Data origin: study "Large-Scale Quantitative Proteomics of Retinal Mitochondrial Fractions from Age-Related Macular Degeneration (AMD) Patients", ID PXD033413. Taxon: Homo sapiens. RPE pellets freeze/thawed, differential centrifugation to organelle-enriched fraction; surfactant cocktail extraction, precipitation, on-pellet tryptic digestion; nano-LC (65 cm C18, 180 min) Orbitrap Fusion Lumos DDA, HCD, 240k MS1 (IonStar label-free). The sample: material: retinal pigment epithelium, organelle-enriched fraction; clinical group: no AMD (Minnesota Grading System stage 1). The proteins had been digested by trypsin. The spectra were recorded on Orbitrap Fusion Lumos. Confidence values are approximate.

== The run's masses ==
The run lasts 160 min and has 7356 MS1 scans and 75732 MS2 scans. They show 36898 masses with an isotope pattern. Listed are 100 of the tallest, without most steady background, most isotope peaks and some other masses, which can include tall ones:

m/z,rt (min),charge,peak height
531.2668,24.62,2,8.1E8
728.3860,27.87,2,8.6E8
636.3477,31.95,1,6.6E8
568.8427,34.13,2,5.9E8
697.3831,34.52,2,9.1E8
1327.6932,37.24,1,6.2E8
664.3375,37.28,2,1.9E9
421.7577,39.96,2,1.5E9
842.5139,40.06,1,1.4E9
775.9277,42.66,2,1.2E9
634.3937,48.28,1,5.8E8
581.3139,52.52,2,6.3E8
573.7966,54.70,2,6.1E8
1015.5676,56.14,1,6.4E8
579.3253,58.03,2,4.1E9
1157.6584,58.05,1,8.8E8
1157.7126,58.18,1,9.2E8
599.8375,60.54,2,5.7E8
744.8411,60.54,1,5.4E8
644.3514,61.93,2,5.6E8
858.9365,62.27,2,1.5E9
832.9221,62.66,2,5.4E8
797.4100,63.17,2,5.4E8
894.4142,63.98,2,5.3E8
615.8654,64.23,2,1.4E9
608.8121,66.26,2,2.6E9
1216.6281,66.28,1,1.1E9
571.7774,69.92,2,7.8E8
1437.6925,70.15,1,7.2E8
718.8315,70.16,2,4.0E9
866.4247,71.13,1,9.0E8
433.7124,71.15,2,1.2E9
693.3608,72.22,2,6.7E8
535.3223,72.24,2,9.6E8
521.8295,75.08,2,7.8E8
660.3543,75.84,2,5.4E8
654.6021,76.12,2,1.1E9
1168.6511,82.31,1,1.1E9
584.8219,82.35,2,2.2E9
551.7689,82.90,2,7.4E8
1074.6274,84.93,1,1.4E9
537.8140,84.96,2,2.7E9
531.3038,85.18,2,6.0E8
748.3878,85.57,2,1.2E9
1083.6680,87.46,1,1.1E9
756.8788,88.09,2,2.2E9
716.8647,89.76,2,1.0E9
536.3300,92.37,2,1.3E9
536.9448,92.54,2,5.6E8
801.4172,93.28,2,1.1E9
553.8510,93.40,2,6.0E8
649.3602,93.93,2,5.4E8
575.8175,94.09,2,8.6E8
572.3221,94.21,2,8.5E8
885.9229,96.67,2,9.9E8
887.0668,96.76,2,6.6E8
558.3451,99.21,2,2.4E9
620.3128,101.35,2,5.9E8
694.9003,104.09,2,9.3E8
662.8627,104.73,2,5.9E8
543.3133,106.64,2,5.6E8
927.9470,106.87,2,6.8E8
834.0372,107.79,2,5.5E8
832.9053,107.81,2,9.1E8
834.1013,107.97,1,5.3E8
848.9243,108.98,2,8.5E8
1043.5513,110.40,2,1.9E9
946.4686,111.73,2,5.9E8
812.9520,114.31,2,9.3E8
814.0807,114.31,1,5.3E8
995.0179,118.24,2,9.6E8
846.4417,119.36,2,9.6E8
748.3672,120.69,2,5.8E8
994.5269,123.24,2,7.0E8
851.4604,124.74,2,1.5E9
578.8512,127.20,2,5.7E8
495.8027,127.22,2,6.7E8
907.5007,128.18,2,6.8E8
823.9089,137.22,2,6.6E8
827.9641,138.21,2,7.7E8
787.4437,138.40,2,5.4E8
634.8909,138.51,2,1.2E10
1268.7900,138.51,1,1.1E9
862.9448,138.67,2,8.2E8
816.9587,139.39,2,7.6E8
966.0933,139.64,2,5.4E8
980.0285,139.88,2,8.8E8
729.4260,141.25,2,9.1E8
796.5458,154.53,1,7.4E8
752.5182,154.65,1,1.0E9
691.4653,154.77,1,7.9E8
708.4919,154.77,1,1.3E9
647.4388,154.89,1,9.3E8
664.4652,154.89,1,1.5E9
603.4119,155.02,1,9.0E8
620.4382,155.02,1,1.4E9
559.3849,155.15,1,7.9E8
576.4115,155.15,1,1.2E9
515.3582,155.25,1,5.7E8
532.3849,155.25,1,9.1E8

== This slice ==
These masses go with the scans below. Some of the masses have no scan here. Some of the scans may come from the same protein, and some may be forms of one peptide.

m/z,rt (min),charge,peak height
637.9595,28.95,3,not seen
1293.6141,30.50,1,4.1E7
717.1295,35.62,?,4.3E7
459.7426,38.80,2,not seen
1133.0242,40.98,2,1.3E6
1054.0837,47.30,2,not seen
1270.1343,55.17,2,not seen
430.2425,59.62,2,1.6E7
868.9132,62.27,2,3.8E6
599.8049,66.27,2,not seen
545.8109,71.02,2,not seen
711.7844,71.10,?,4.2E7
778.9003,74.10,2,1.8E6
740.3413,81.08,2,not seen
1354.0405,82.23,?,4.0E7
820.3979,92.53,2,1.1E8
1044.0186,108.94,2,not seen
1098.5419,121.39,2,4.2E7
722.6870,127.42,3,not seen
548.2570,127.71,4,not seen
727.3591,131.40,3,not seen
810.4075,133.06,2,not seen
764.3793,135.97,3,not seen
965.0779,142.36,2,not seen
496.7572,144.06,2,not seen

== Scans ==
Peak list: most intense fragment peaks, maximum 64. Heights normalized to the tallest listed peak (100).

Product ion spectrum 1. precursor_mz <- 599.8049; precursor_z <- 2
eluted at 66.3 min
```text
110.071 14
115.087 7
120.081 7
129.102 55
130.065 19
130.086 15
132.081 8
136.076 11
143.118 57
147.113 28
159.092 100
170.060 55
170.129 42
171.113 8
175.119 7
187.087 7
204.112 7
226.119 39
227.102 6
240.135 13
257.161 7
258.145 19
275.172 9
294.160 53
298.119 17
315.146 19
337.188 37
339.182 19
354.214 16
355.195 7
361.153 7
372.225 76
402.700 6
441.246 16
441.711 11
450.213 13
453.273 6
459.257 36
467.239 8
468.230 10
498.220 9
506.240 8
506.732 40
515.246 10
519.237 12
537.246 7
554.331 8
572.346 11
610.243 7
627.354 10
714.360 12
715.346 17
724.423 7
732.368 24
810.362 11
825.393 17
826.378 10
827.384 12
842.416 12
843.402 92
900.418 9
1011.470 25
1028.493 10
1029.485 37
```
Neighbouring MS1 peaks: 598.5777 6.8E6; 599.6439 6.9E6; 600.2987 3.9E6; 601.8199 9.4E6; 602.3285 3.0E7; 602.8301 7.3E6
Peaks accounted for: no ion series assigned
Shortlist: no reliable match

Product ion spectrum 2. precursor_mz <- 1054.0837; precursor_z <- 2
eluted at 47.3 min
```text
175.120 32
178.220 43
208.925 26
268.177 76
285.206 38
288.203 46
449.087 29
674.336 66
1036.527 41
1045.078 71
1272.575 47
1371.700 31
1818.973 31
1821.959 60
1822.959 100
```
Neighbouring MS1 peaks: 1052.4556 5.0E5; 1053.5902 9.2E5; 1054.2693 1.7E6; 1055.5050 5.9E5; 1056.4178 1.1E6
Peaks accounted for: no ion series assigned
Shortlist: no confident match

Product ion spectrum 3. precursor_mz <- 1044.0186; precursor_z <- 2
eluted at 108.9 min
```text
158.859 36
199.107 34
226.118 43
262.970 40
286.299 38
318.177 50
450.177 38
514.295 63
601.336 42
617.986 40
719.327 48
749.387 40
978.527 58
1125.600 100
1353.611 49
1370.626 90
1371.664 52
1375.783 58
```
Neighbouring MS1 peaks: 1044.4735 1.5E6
Peaks accounted for: 318.18 is y(3) +NGK | 514.30 is y(5) +PV | 601.34 is y(6) +S | 978.53 is y(9) +YTL | 1125.60 is y(10) +F | 226.12 is b(2)-H2O | 719.33 is int PTYDEI
Shortlist:
- DKPTYDEIFYTLSPVNGK 90%
From: EH domain-containing protein 1 (EHD1, Q9H4M9)

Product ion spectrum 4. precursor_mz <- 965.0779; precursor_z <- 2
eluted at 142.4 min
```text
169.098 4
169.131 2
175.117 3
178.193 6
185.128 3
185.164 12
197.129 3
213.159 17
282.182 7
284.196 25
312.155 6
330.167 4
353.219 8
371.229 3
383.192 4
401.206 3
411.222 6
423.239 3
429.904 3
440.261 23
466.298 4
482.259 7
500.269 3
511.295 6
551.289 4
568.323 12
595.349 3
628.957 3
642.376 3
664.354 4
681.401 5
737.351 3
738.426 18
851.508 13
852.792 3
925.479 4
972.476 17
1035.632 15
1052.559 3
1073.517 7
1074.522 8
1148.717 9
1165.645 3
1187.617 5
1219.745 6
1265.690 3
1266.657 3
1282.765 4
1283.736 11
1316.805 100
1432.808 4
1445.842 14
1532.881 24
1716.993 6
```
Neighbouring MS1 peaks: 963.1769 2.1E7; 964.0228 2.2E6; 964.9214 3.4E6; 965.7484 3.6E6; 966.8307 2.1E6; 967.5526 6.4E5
Peaks accounted for: 175.12 is y(1) +R | 440.26 is y(4) +PPA | 511.30 is y(5) +A | 568.32 is y(6) +G | 681.40 is y(7) +L | 738.43 is y(8) +G | 851.51 is y(9) +L | 1035.63 is y(11) +AL | 1148.72 is y(12) +L | 1219.75 is y(13) +A | 1316.81 is y(14) +P | 1445.84 is y(15) +E | 1532.88 is y(16) +S | 1716.99 is y(18) +AL | 213.16 is b(2) +LV | 284.20 is b(3) +A | 423.24 is y(4)-NH3 | 551.29 is y(6)-NH3 | 466.30 is b(5)-H2O | 595.35 is b(6)-H2O | 185.16 is a(2) | 169.10 is int PA | 185.13 is int AL | 282.18 is int PAL | 312.16 is int LSE-H2O | 330.17 is int LSE | 353.22 is int PALA | 371.23 is int VALS | 411.22 is int EPAL
Shortlist:
- LVALSEPALALLGLGAPPAR 99%
From: Protein adenylyltransferase SelO, mitochondrial (SELENOO, Q9BVL4)

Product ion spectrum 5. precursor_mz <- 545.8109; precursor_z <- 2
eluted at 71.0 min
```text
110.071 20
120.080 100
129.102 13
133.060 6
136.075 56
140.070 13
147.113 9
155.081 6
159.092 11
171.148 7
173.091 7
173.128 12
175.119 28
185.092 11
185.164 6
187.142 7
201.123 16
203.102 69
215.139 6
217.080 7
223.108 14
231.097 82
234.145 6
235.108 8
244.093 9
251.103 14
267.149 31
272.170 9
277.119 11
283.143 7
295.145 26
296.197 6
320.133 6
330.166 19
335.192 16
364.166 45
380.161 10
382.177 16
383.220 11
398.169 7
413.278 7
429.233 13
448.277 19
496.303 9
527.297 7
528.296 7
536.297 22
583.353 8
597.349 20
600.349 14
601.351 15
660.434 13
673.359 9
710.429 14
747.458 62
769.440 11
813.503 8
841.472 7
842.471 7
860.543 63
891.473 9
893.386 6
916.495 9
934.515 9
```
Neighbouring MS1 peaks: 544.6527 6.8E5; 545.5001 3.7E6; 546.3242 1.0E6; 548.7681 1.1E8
Peaks accounted for: 175.12 is y(1) +R | 934.52 is y(7) | 583.35 is b(5) | 769.44 is b(6) +W | 916.50 is b(7) +F | 120.08 is immonium F | 159.09 is immonium W
Shortlist:
- REIALWFR 90%
From: Nucleoside diphosphate kinase 3 (NME3, Q13232)

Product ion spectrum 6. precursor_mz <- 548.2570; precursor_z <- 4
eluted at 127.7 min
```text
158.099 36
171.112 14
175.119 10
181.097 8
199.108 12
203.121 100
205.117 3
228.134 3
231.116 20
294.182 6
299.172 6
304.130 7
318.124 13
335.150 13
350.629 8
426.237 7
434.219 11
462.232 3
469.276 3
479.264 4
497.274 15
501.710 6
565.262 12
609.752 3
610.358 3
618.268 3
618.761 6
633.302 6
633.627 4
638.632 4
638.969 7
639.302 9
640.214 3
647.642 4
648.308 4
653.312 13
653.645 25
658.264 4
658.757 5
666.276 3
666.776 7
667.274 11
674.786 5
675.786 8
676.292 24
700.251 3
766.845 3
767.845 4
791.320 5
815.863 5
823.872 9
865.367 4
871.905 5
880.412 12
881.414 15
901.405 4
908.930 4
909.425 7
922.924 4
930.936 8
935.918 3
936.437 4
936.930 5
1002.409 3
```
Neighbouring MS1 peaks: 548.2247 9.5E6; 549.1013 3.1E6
Peaks accounted for: 175.12 is y(1) +R | 335.15 is y(2) +C[Carbamidomethyl] | 434.22 is y(3) +V | 565.26 is y(4) +M | 1002.41 is y(8) | 501.71 is y(8)^2+ | 618.76 is y(10)^2+ +YA | 675.79 is y(11)^2+ +N | 767.85 is y(13)^2+ +AI | 881.41 is y(15)^2+ +IN | 231.12 is b(2) +MV | 318.12 is y(2)-NH3 | 700.25 is y(5)-H2O | 350.63 is y(5)-H2O^2+ | 609.75 is y(10)-H2O^2+ | 666.78 is y(11)-H2O^2+ | 667.27 is y(11)-NH3^2+ | 815.86 is y(14)-H2O^2+ | 922.92 is y(16)-H2O^2+ | 203.12 is a(2) | 171.11 is int LG | 181.10 is int PT-H2O | 199.11 is int PT | 228.13 is int IN | 299.17 is int INA | 426.24 is int PTIN | 497.27 is int PTINA | 610.36 is int PTINAI
Shortlist:
- MVPTINAINYALGNEMVC[Carbamidomethyl]R plus an aluminium ion in place of three protons (+23.958 Da), site not determined 90%
From: RPE-retinal G protein-coupled receptor (RGR, P47804)

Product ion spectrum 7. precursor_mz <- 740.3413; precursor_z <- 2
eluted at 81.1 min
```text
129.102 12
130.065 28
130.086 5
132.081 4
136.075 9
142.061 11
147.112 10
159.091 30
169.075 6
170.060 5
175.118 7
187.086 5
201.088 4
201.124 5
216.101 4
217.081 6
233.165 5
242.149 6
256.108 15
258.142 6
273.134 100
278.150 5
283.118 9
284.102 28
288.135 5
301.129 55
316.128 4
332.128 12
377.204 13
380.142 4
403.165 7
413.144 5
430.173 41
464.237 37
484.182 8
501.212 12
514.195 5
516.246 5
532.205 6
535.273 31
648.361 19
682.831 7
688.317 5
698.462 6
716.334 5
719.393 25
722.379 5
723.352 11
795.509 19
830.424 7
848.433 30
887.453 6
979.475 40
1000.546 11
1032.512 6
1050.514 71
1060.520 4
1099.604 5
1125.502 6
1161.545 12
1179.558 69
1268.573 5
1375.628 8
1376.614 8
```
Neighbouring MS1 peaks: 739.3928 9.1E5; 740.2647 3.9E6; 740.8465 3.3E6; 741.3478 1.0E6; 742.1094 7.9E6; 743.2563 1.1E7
Peaks accounted for: 147.11 is y(1) +K | 377.20 is y(3) +TE | 464.24 is y(4) +S | 535.27 is y(5) +A | 648.36 is y(6) +L | 719.39 is y(7) +A | 848.43 is y(8) +E | 979.48 is y(9) +M | 1050.51 is y(10) +A | 1179.56 is y(11) +E | 301.13 is b(2) +NW | 430.17 is b(3) +E | 501.21 is b(4) +A | 129.10 is y(1)-H2O | 130.09 is y(1)-NH3 | 258.14 is y(2)-H2O | 830.42 is y(8)-H2O | 1032.51 is y(10)-H2O | 1161.55 is y(11)-H2O | 283.12 is b(2)-H2O | 284.10 is b(2)-NH3 | 413.14 is b(3)-NH3 | 484.18 is b(4)-NH3 | 273.13 is a(2) | 201.09 is int EA | 288.14 is int WE-CO | 316.13 is int WE | 332.13 is int EAM | 403.17 is int AMEA | 159.09 is immonium W
Shortlist:
- NWEAMEALASTEK 99%
From: Kinectin (KTN1, Q86UP2)

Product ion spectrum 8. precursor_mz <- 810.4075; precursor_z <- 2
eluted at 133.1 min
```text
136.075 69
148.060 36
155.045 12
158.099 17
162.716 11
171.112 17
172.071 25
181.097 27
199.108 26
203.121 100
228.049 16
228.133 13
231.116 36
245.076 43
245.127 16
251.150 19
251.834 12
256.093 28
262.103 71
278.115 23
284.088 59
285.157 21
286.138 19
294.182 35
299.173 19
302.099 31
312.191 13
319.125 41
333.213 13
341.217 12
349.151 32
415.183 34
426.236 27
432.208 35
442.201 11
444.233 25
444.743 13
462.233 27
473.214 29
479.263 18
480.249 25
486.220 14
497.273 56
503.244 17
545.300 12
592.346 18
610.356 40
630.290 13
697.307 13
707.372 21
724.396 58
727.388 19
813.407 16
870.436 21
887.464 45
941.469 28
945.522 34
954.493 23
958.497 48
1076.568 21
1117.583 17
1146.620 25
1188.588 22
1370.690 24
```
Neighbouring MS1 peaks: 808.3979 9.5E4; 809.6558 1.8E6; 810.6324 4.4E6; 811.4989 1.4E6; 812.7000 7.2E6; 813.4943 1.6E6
Peaks accounted for: 148.06 is y(1) +E | 262.10 is y(2) +N | 319.13 is y(3) +G | 432.21 is y(4) +L | 503.24 is y(5) +A | 231.12 is b(2) +MV | 727.39 is b(7) | 954.49 is b(9) +IN | 1117.58 is b(10) +Y | 1188.59 is b(11) +A | 245.08 is y(2)-NH3 | 302.10 is y(3)-NH3 | 415.18 is y(4)-NH3 | 486.22 is y(5)-NH3 | 203.12 is a(2) | 285.16 is int LGN | 294.18 is int PTI-H2O | 299.17 is int INA | 312.19 is int PTI | 349.15 is int NYA | 426.24 is int PTIN | 462.23 is int AINY | 497.27 is int PTINA | 610.36 is int PTINAI | 136.08 is immonium Y
Shortlist:
- MVPTINAINYALGNE 99%
From: RPE-retinal G protein-coupled receptor (RGR, P47804)

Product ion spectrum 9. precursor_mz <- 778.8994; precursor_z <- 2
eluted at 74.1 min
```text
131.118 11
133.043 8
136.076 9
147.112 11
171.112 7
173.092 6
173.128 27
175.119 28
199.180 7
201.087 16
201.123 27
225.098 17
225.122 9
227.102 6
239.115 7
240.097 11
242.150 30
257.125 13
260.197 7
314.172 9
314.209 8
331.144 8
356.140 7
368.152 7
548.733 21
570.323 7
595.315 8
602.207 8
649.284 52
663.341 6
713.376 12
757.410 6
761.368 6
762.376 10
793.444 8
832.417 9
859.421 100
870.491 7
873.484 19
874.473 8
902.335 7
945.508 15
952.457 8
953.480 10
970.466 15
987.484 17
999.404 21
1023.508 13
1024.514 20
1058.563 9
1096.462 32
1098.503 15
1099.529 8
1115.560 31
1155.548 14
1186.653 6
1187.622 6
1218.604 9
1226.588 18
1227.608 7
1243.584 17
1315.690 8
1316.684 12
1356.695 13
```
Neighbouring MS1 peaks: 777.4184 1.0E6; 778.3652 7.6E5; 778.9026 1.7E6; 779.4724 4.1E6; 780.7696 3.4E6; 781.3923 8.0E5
Peaks accounted for: 175.12 is y(1) +R | 649.28 is y(5) | 762.38 is y(6) +I | 859.42 is y(7) +P | 987.48 is y(8) +Q | 1115.56 is y(9) +Q | 1243.58 is y(10) +Q | 1356.70 is y(11) +L | 201.12 is b(2) +TV | 314.21 is b(3) +L | 570.32 is b(5) +QQ | 970.47 is y(8)-NH3 | 1098.50 is y(9)-NH3 | 1226.59 is y(10)-NH3 | 173.13 is a(2)
Shortlist:
- TVLQQQPIPMMDR 99%
From: Cone cGMP-specific 3',5'-cyclic phosphodiesterase subunit alpha' (PDE6C, P51160)
Likely interfering peptide: LLLC[Carbamidomethyl]GGAPLSATTQR/2 at m/z 779.42, with 663.34 is y(6) | 873.48 is y(8) | 1058.56 is y(11) | 1218.60 is y(12)

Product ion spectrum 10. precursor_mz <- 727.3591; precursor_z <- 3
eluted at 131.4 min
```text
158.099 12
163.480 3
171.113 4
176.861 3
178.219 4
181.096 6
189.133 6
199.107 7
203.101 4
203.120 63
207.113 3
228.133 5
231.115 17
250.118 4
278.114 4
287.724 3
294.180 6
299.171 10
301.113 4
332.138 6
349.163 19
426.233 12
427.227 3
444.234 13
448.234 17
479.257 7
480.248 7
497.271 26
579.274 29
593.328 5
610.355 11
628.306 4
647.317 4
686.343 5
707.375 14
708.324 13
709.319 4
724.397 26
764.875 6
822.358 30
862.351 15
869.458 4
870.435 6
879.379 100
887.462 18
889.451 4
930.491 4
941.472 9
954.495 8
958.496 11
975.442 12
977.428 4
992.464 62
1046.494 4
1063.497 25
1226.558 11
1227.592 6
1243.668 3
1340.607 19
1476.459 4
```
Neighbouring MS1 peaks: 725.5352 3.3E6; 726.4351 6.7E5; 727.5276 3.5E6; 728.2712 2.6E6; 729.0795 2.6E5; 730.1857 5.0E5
Relative to scan 8, the neutral mass is about 560.26 Da heavier. Recurring here: scan 8's b(2) and b(9). Shifted by that mass: that scan's y(1) to 708.32 (y(5) here), y(2) to 822.36 (y(6) here), y(3) to 879.38 (y(7) here), y(4) to 992.46 (y(8) here), y(5) to 1063.50 (y(9) here).
Peaks accounted for: 189.13 is y(1) +R[Methyl] | 349.16 is y(2) +C[Carbamidomethyl] | 448.23 is y(3) +V | 579.27 is y(4) +M | 708.32 is y(5) +E | 822.36 is y(6) +N | 879.38 is y(7) +G | 992.46 is y(8) +L | 1063.50 is y(9) +A | 1226.56 is y(10) +Y | 1340.61 is y(11) +N | 231.12 is b(2) +MV | 954.50 is b(9) | 332.14 is y(2)-NH3 | 862.35 is y(7)-NH3 | 975.44 is y(8)-NH3 | 203.12 is a(2) | 171.11 is int LG | 181.10 is int PT-H2O | 199.11 is int PT | 228.13 is int IN | 250.12 is int NY-CO | 278.11 is int NY | 299.17 is int INA | 301.11 is int GNE | 426.23 is int PTIN | 497.27 is int PTINA | 610.36 is int PTINAI
Shortlist:
- MVPTINAINYALGNEMVC[Carbamidomethyl]R[Methyl] 90%
From: RPE-retinal G protein-coupled receptor (RGR, P47804)

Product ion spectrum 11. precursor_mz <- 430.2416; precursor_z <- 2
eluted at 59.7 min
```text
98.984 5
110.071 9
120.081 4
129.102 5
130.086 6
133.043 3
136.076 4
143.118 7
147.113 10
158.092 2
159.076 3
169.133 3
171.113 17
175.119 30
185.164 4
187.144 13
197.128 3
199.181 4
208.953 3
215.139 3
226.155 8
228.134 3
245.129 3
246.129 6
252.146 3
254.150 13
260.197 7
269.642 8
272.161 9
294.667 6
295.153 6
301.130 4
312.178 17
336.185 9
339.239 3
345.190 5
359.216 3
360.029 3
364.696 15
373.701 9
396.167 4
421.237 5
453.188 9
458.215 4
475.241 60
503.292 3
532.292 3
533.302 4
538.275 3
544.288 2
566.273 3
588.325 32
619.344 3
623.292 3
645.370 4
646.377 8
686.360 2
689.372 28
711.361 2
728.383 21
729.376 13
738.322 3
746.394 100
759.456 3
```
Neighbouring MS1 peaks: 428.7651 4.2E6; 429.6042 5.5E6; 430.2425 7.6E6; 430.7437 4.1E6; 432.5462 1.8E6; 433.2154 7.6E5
Peaks accounted for: no ion series assigned
Shortlist: unassigned

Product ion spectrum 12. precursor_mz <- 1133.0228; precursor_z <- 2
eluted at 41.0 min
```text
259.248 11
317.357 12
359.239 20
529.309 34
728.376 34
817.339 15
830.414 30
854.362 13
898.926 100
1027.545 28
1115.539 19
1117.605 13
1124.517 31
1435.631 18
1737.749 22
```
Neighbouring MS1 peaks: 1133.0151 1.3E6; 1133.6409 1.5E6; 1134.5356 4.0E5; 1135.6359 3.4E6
Peaks accounted for: no ion series assigned
Shortlist: no confident match

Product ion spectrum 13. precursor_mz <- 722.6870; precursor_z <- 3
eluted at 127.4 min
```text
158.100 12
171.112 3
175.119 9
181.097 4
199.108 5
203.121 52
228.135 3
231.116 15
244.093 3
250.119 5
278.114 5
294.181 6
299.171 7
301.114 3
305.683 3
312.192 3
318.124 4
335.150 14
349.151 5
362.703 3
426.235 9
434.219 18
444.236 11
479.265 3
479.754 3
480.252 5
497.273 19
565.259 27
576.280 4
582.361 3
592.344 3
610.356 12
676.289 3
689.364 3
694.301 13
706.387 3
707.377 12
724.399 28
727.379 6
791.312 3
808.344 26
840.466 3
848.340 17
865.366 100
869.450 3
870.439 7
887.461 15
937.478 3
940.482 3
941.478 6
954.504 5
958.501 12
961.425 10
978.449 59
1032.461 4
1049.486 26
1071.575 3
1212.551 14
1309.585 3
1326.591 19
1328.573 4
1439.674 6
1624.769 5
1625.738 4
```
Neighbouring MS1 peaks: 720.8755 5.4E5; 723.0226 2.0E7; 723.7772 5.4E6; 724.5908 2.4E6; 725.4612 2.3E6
Compared with scan 10, the neutral mass is about 14.02 Da lighter. Recurring here: scan 10's b(2) and b(9). Moved by the same mass: that scan's y(1) to 175.12, y(2) to 335.15, y(3) to 434.22, y(4) to 565.26, y(5) to 694.30.
Peaks accounted for: 175.12 is y(1) +R | 335.15 is y(2) +C[Carbamidomethyl] | 434.22 is y(3) +V | 565.26 is y(4) +M | 694.30 is y(5) +E | 808.34 is y(6) +N | 865.37 is y(7) +G | 978.45 is y(8) +L | 1049.49 is y(9) +A | 1212.55 is y(10) +Y | 1326.59 is y(11) +N | 1439.67 is y(12) +I | 1624.77 is y(14) +NA | 231.12 is b(2) +MV | 727.38 is b(7) | 840.47 is b(8) +I | 954.50 is b(9) +N | 318.12 is y(2)-NH3 | 676.29 is y(5)-H2O | 791.31 is y(6)-NH3 | 848.34 is y(7)-NH3 | 961.43 is y(8)-NH3 | 1032.46 is y(9)-NH3 | 937.48 is b(9)-NH3 | 203.12 is a(2) | 171.11 is int LG | 181.10 is int PT-H2O | 199.11 is int PT | 228.14 is int IN | 244.09 is int NE | 250.12 is int NY-CO | 278.11 is int NY | 294.18 is int PTI-H2O | 299.17 is int INA | 301.11 is int GNE | 312.19 is int PTI | 349.15 is int NYA | 426.24 is int PTIN | 497.27 is int PTINA | 610.36 is int PTINAI
Shortlist:
- MVPTINAINYALGNEMVC[Carbamidomethyl]R 99%
From: RPE-retinal G protein-coupled receptor (RGR, P47804)

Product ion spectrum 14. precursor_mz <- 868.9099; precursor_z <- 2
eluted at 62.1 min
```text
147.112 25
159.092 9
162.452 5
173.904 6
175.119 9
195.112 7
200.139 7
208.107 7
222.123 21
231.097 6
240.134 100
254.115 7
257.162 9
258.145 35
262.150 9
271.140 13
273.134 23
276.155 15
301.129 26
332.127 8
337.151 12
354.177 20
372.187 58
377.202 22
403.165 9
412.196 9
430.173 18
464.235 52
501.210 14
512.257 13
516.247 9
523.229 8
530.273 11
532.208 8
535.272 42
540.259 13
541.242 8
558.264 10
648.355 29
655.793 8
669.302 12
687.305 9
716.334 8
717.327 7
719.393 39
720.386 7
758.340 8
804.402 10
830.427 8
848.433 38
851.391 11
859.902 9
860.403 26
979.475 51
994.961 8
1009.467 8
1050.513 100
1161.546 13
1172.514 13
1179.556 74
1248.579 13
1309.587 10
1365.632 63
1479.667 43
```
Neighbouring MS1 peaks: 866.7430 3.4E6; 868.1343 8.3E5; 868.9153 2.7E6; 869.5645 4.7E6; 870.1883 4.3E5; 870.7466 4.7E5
Against scan 7, this peptide measures about 257.14 Da heavier. Recurring here: scan 7's y(4), y(5), y(6), y(7), y(8), y(9), y(10) and y(11). Moved by the same mass: scan 7's b(2) to 558.26 (b(4) here), b(3) to 687.31 (b(5) here), b(4) to 758.34 (b(6) here).
Peaks accounted for: 147.11 is y(1) +K | 276.16 is y(2) +E | 377.20 is y(3) +T | 464.24 is y(4) +S | 535.27 is y(5) +A | 648.36 is y(6) +L | 719.39 is y(7) +A | 848.43 is y(8) +E | 979.48 is y(9) +M | 1050.51 is y(10) +A | 1179.56 is y(11) +E | 1365.63 is y(12) +W | 1479.67 is y(13) +N | 258.15 is b(2) +EK | 372.19 is b(3) +N | 558.26 is b(4) +W | 687.31 is b(5) +E | 758.34 is b(6) +A | 830.43 is y(8)-H2O | 1161.55 is y(11)-H2O | 240.13 is b(2)-H2O | 354.18 is b(3)-H2O | 540.26 is b(4)-H2O | 541.24 is b(4)-NH3 | 669.30 is b(5)-H2O | 501.21 is b(8)-NH3^2+ | 530.27 is a(4) | 859.90 is p-H2O^2+ | 860.40 is p-NH3^2+ | 231.10 is int TE | 273.13 is int NW-CO | 301.13 is int NW | 332.13 is int EAM | 403.17 is int AMEA | 430.17 is int NWE | 159.09 is immonium W
Shortlist:
- EKNWEAMEALASTEK 99%
From: Kinectin (KTN1, Q86UP2)

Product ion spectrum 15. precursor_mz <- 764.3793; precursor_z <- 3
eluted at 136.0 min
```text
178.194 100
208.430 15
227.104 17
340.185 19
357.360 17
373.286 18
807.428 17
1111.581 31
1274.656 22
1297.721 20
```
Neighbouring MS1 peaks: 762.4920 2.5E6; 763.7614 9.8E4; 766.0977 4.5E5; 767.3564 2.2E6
Peaks accounted for: 1111.58 is y(10) | 1274.66 is y(11) +Y | 807.43 is y(14)^2+ +PEL | 340.19 is int PEL
Shortlist:
- AADFLC[Carbamidomethyl]PELYTTAWAHVAVR 60%
From: Peroxisomal acyl-coenzyme A oxidase 2 (ACOX2, Q99424), if the peptide is right

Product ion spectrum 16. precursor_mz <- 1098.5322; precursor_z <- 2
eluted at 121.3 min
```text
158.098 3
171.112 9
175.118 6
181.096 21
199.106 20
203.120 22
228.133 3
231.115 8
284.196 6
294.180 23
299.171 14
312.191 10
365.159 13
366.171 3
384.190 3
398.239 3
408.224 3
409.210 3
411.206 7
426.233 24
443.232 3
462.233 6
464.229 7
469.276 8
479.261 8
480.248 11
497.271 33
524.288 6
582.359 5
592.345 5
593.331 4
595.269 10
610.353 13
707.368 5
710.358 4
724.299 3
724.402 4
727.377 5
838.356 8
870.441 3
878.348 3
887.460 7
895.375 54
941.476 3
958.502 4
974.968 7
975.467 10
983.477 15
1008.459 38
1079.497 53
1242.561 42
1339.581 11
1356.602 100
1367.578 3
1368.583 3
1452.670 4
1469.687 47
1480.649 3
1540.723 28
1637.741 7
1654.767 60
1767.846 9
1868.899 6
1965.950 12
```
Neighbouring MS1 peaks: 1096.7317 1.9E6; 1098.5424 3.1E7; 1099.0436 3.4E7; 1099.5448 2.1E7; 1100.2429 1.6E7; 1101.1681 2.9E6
Compared with scan 13, the neutral mass is about 30.01 Da heavier. Shared peaks include scan 13's b(2), b(7) and y(1). Shifted by that mass: scan 13's y(4) to 595.27, y(6) to 838.36, y(7) to 895.38, y(8) to 1008.46, y(9) to 1079.50.
Peaks accounted for: 175.12 is y(1) +R | 595.27 is y(4) +M[Oxidation]VC[Propionamide] | 838.36 is y(6) +NE | 895.38 is y(7) +G | 1008.46 is y(8) +L | 1079.50 is y(9) +A | 1242.56 is y(10) +Y | 1356.60 is y(11) +N | 1469.69 is y(12) +I | 1540.72 is y(13) +A | 1654.77 is y(14) +N | 1767.85 is y(15) +I | 1868.90 is y(16) +T | 1965.95 is y(17) +P | 983.48 is y(17)^2+ | 231.12 is b(2) +MV | 727.38 is b(7) | 878.35 is y(7)-NH3 | 1339.58 is y(11)-NH3 | 1452.67 is y(12)-NH3 | 1637.74 is y(14)-NH3 | 974.97 is y(17)-NH3^2+ | 411.21 is b(4)-H2O | 524.29 is b(5)-H2O | 710.36 is b(7)-NH3 | 203.12 is a(2) | 171.11 is int LG | 181.10 is int PT-H2O | 199.11 is int PT | 228.13 is int IN | 294.18 is int PTI-H2O | 299.17 is int INA | 312.19 is int PTI | 426.23 is int PTIN | 462.23 is int AINY | 497.27 is int PTINA | 610.35 is int PTINAI | 975.47 is y(17)-NH3^2+ iso1
Shortlist:
- MVPTINAINYALGNEM[Oxidation]VC[Propionamide]R 75%
From: RPE-retinal G protein-coupled receptor (RGR, P47804), if the peptide is right

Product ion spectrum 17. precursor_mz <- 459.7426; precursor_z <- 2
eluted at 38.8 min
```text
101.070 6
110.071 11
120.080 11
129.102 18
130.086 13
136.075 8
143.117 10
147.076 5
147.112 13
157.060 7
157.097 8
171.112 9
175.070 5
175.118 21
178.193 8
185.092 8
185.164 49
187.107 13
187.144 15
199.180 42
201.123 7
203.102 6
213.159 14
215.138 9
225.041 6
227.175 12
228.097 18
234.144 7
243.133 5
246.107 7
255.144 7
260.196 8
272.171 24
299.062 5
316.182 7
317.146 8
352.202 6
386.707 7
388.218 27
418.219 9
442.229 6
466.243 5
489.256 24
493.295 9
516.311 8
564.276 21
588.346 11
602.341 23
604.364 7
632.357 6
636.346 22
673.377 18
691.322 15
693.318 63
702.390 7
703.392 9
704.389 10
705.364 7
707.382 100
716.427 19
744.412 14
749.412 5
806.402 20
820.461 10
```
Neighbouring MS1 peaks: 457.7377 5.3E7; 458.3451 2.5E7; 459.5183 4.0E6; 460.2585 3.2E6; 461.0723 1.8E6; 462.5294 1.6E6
Peaks accounted for: 175.12 is y(1) +R | 418.22 is y(3) +WG | 489.26 is y(4) +A | 602.34 is y(5) +I | 673.38 is y(6) +A | 744.41 is y(7) +A | 175.07 is b(2) +SS | 246.11 is b(3) +A | 317.15 is b(4) +A | 157.06 is b(2)-H2O | 228.10 is b(3)-H2O | 147.08 is a(2)
Shortlist:
- SSAAIAWGR 99%
From: RPE-retinal G protein-coupled receptor (RGR, P47804)

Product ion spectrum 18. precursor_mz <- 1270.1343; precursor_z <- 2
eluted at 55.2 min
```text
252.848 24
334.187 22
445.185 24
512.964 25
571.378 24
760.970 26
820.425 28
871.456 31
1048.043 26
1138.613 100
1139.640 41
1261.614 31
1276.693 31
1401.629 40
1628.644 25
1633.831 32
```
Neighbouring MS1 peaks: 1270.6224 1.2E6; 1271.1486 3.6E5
Peaks accounted for: 871.46 is y(8) | 1138.61 is y(11) +PAV | 1633.83 is y(15) | 1048.04 is y(19)^2+ | 445.19 is b(4) | 1401.63 is b(12) | 1261.61 is p-NH3^2+
Shortlist:
- AMNQPLNHMNLHPAVSSTPVPQR 60%
From: WW domain-containing transcription regulator protein 1 (WWTR1, Q9GZV5), if the peptide is right

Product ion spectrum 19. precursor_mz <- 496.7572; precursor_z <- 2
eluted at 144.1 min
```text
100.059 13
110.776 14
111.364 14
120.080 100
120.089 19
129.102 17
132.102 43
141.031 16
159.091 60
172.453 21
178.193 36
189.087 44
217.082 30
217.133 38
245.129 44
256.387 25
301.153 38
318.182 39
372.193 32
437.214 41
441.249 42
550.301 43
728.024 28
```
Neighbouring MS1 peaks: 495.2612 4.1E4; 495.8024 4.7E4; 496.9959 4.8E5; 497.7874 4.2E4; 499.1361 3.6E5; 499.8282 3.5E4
Peaks accounted for: 132.10 is y(1) +L | 318.18 is y(2) +W | 217.08 is b(2) +SE | 189.09 is a(2) | 120.08 is immonium F | 159.09 is immonium W
Shortlist:
- SEPFLTWL 90%
From: WW domain-containing transcription regulator protein 1 (WWTR1, Q9GZV5)

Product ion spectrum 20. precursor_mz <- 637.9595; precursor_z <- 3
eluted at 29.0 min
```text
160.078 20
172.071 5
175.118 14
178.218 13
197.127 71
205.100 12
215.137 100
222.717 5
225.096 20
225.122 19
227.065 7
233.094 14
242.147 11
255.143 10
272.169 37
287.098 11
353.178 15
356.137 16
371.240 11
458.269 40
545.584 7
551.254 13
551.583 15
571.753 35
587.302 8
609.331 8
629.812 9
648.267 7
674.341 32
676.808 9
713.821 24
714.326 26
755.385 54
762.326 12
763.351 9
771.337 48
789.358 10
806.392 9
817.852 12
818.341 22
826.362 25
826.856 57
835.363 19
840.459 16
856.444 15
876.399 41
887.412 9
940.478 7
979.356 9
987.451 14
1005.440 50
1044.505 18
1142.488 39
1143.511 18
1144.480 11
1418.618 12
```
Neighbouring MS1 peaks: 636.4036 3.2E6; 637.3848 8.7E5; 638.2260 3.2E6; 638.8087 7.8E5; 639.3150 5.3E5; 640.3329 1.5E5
Peaks accounted for: 175.12 is y(1) +R | 272.17 is y(2) +P | 371.24 is y(3) +V | 458.27 is y(4) +S | 674.34 is y(6) +SE | 876.40 is y(8) +SD | 1005.44 is y(9) +E | 1142.49 is y(10) +H | 571.75 is y(10)^2+ | 713.82 is y(13)^2+ +GNL | 771.34 is y(14)^2+ +N[Deamidated] | 835.36 is y(15)^2+ +Q | 255.14 is y(2)-NH3 | 676.81 is y(12)-NH3^2+ | 826.36 is y(15)-H2O^2+ | 826.86 is y(15)-NH3^2+ | 225.12 is b(2)-H2O | 353.18 is b(3)-H2O | 215.14 is a(2) | 172.07 is int GN | 197.13 is int VP | 242.15 is int IQ | 287.10 is int N[Deamidated]GN | 714.33 is y(13)^2+ iso1
Shortlist:
- EIQN[Deamidated]GNLHESDSESVPR 90%
- EIQNGN[Deamidated]LHESDSESVPR 5%
Localization is not certain.
From: Kinectin (KTN1, Q86UP2)

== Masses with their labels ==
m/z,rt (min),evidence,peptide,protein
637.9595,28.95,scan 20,EIQN[Deamidated]GNLHESDSESVPR (site uncertain),KTN1
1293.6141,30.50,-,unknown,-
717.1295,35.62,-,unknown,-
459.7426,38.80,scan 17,SSAAIAWGR,RGR
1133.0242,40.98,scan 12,unknown,-
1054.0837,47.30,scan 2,unknown,-
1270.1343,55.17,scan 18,AMNQPLNHMNLHPAVSSTPVPQR (uncertain),"WWTR1, if the peptide is right"
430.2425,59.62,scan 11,unknown,-
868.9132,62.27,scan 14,EKNWEAMEALASTEK,KTN1
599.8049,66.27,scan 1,unknown,-
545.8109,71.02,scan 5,REIALWFR,NME3
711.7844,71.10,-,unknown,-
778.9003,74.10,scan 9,TVLQQQPIPMMDR,PDE6C
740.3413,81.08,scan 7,NWEAMEALASTEK,KTN1
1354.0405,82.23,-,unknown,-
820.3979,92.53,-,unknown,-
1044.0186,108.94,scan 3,DKPTYDEIFYTLSPVNGK,EHD1
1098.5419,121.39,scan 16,MVPTINAINYALGNEM[Oxidation]VC[Propionamide]R (uncertain),"RGR, if the peptide is right"
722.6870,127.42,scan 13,MVPTINAINYALGNEMVC[Carbamidomethyl]R,RGR
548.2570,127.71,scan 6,MVPTINAINYALGNEMVC[Carbamidomethyl]R with an aluminium ion in place of three protons (+23.958 Da) (unlocalised),RGR
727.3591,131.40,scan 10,MVPTINAINYALGNEMVC[Carbamidomethyl]R[Methyl],RGR
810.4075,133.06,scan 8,MVPTINAINYALGNE,RGR
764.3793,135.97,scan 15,AADFLC[Carbamidomethyl]PELYTTAWAHVAVR (uncertain),"ACOX2, if the peptide is right"
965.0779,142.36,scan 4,LVALSEPALALLGLGAPPAR,SELENOO
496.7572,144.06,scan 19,SEPFLTWL,WWTR1

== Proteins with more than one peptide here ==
- Scans 6, 8, 10, 13 and 17: 3 peptides of RPE-retinal G protein-coupled receptor (RGR, P47804). These scans cover residues 105-113 and 256-274 of its 291 residues. Scan 16 may belong here too.
- Scans 7, 14 and 20: 3 peptides of Kinectin (KTN1, Q86UP2). These scans cover residues 66-82 and 1034-1048 of its 1357 residues.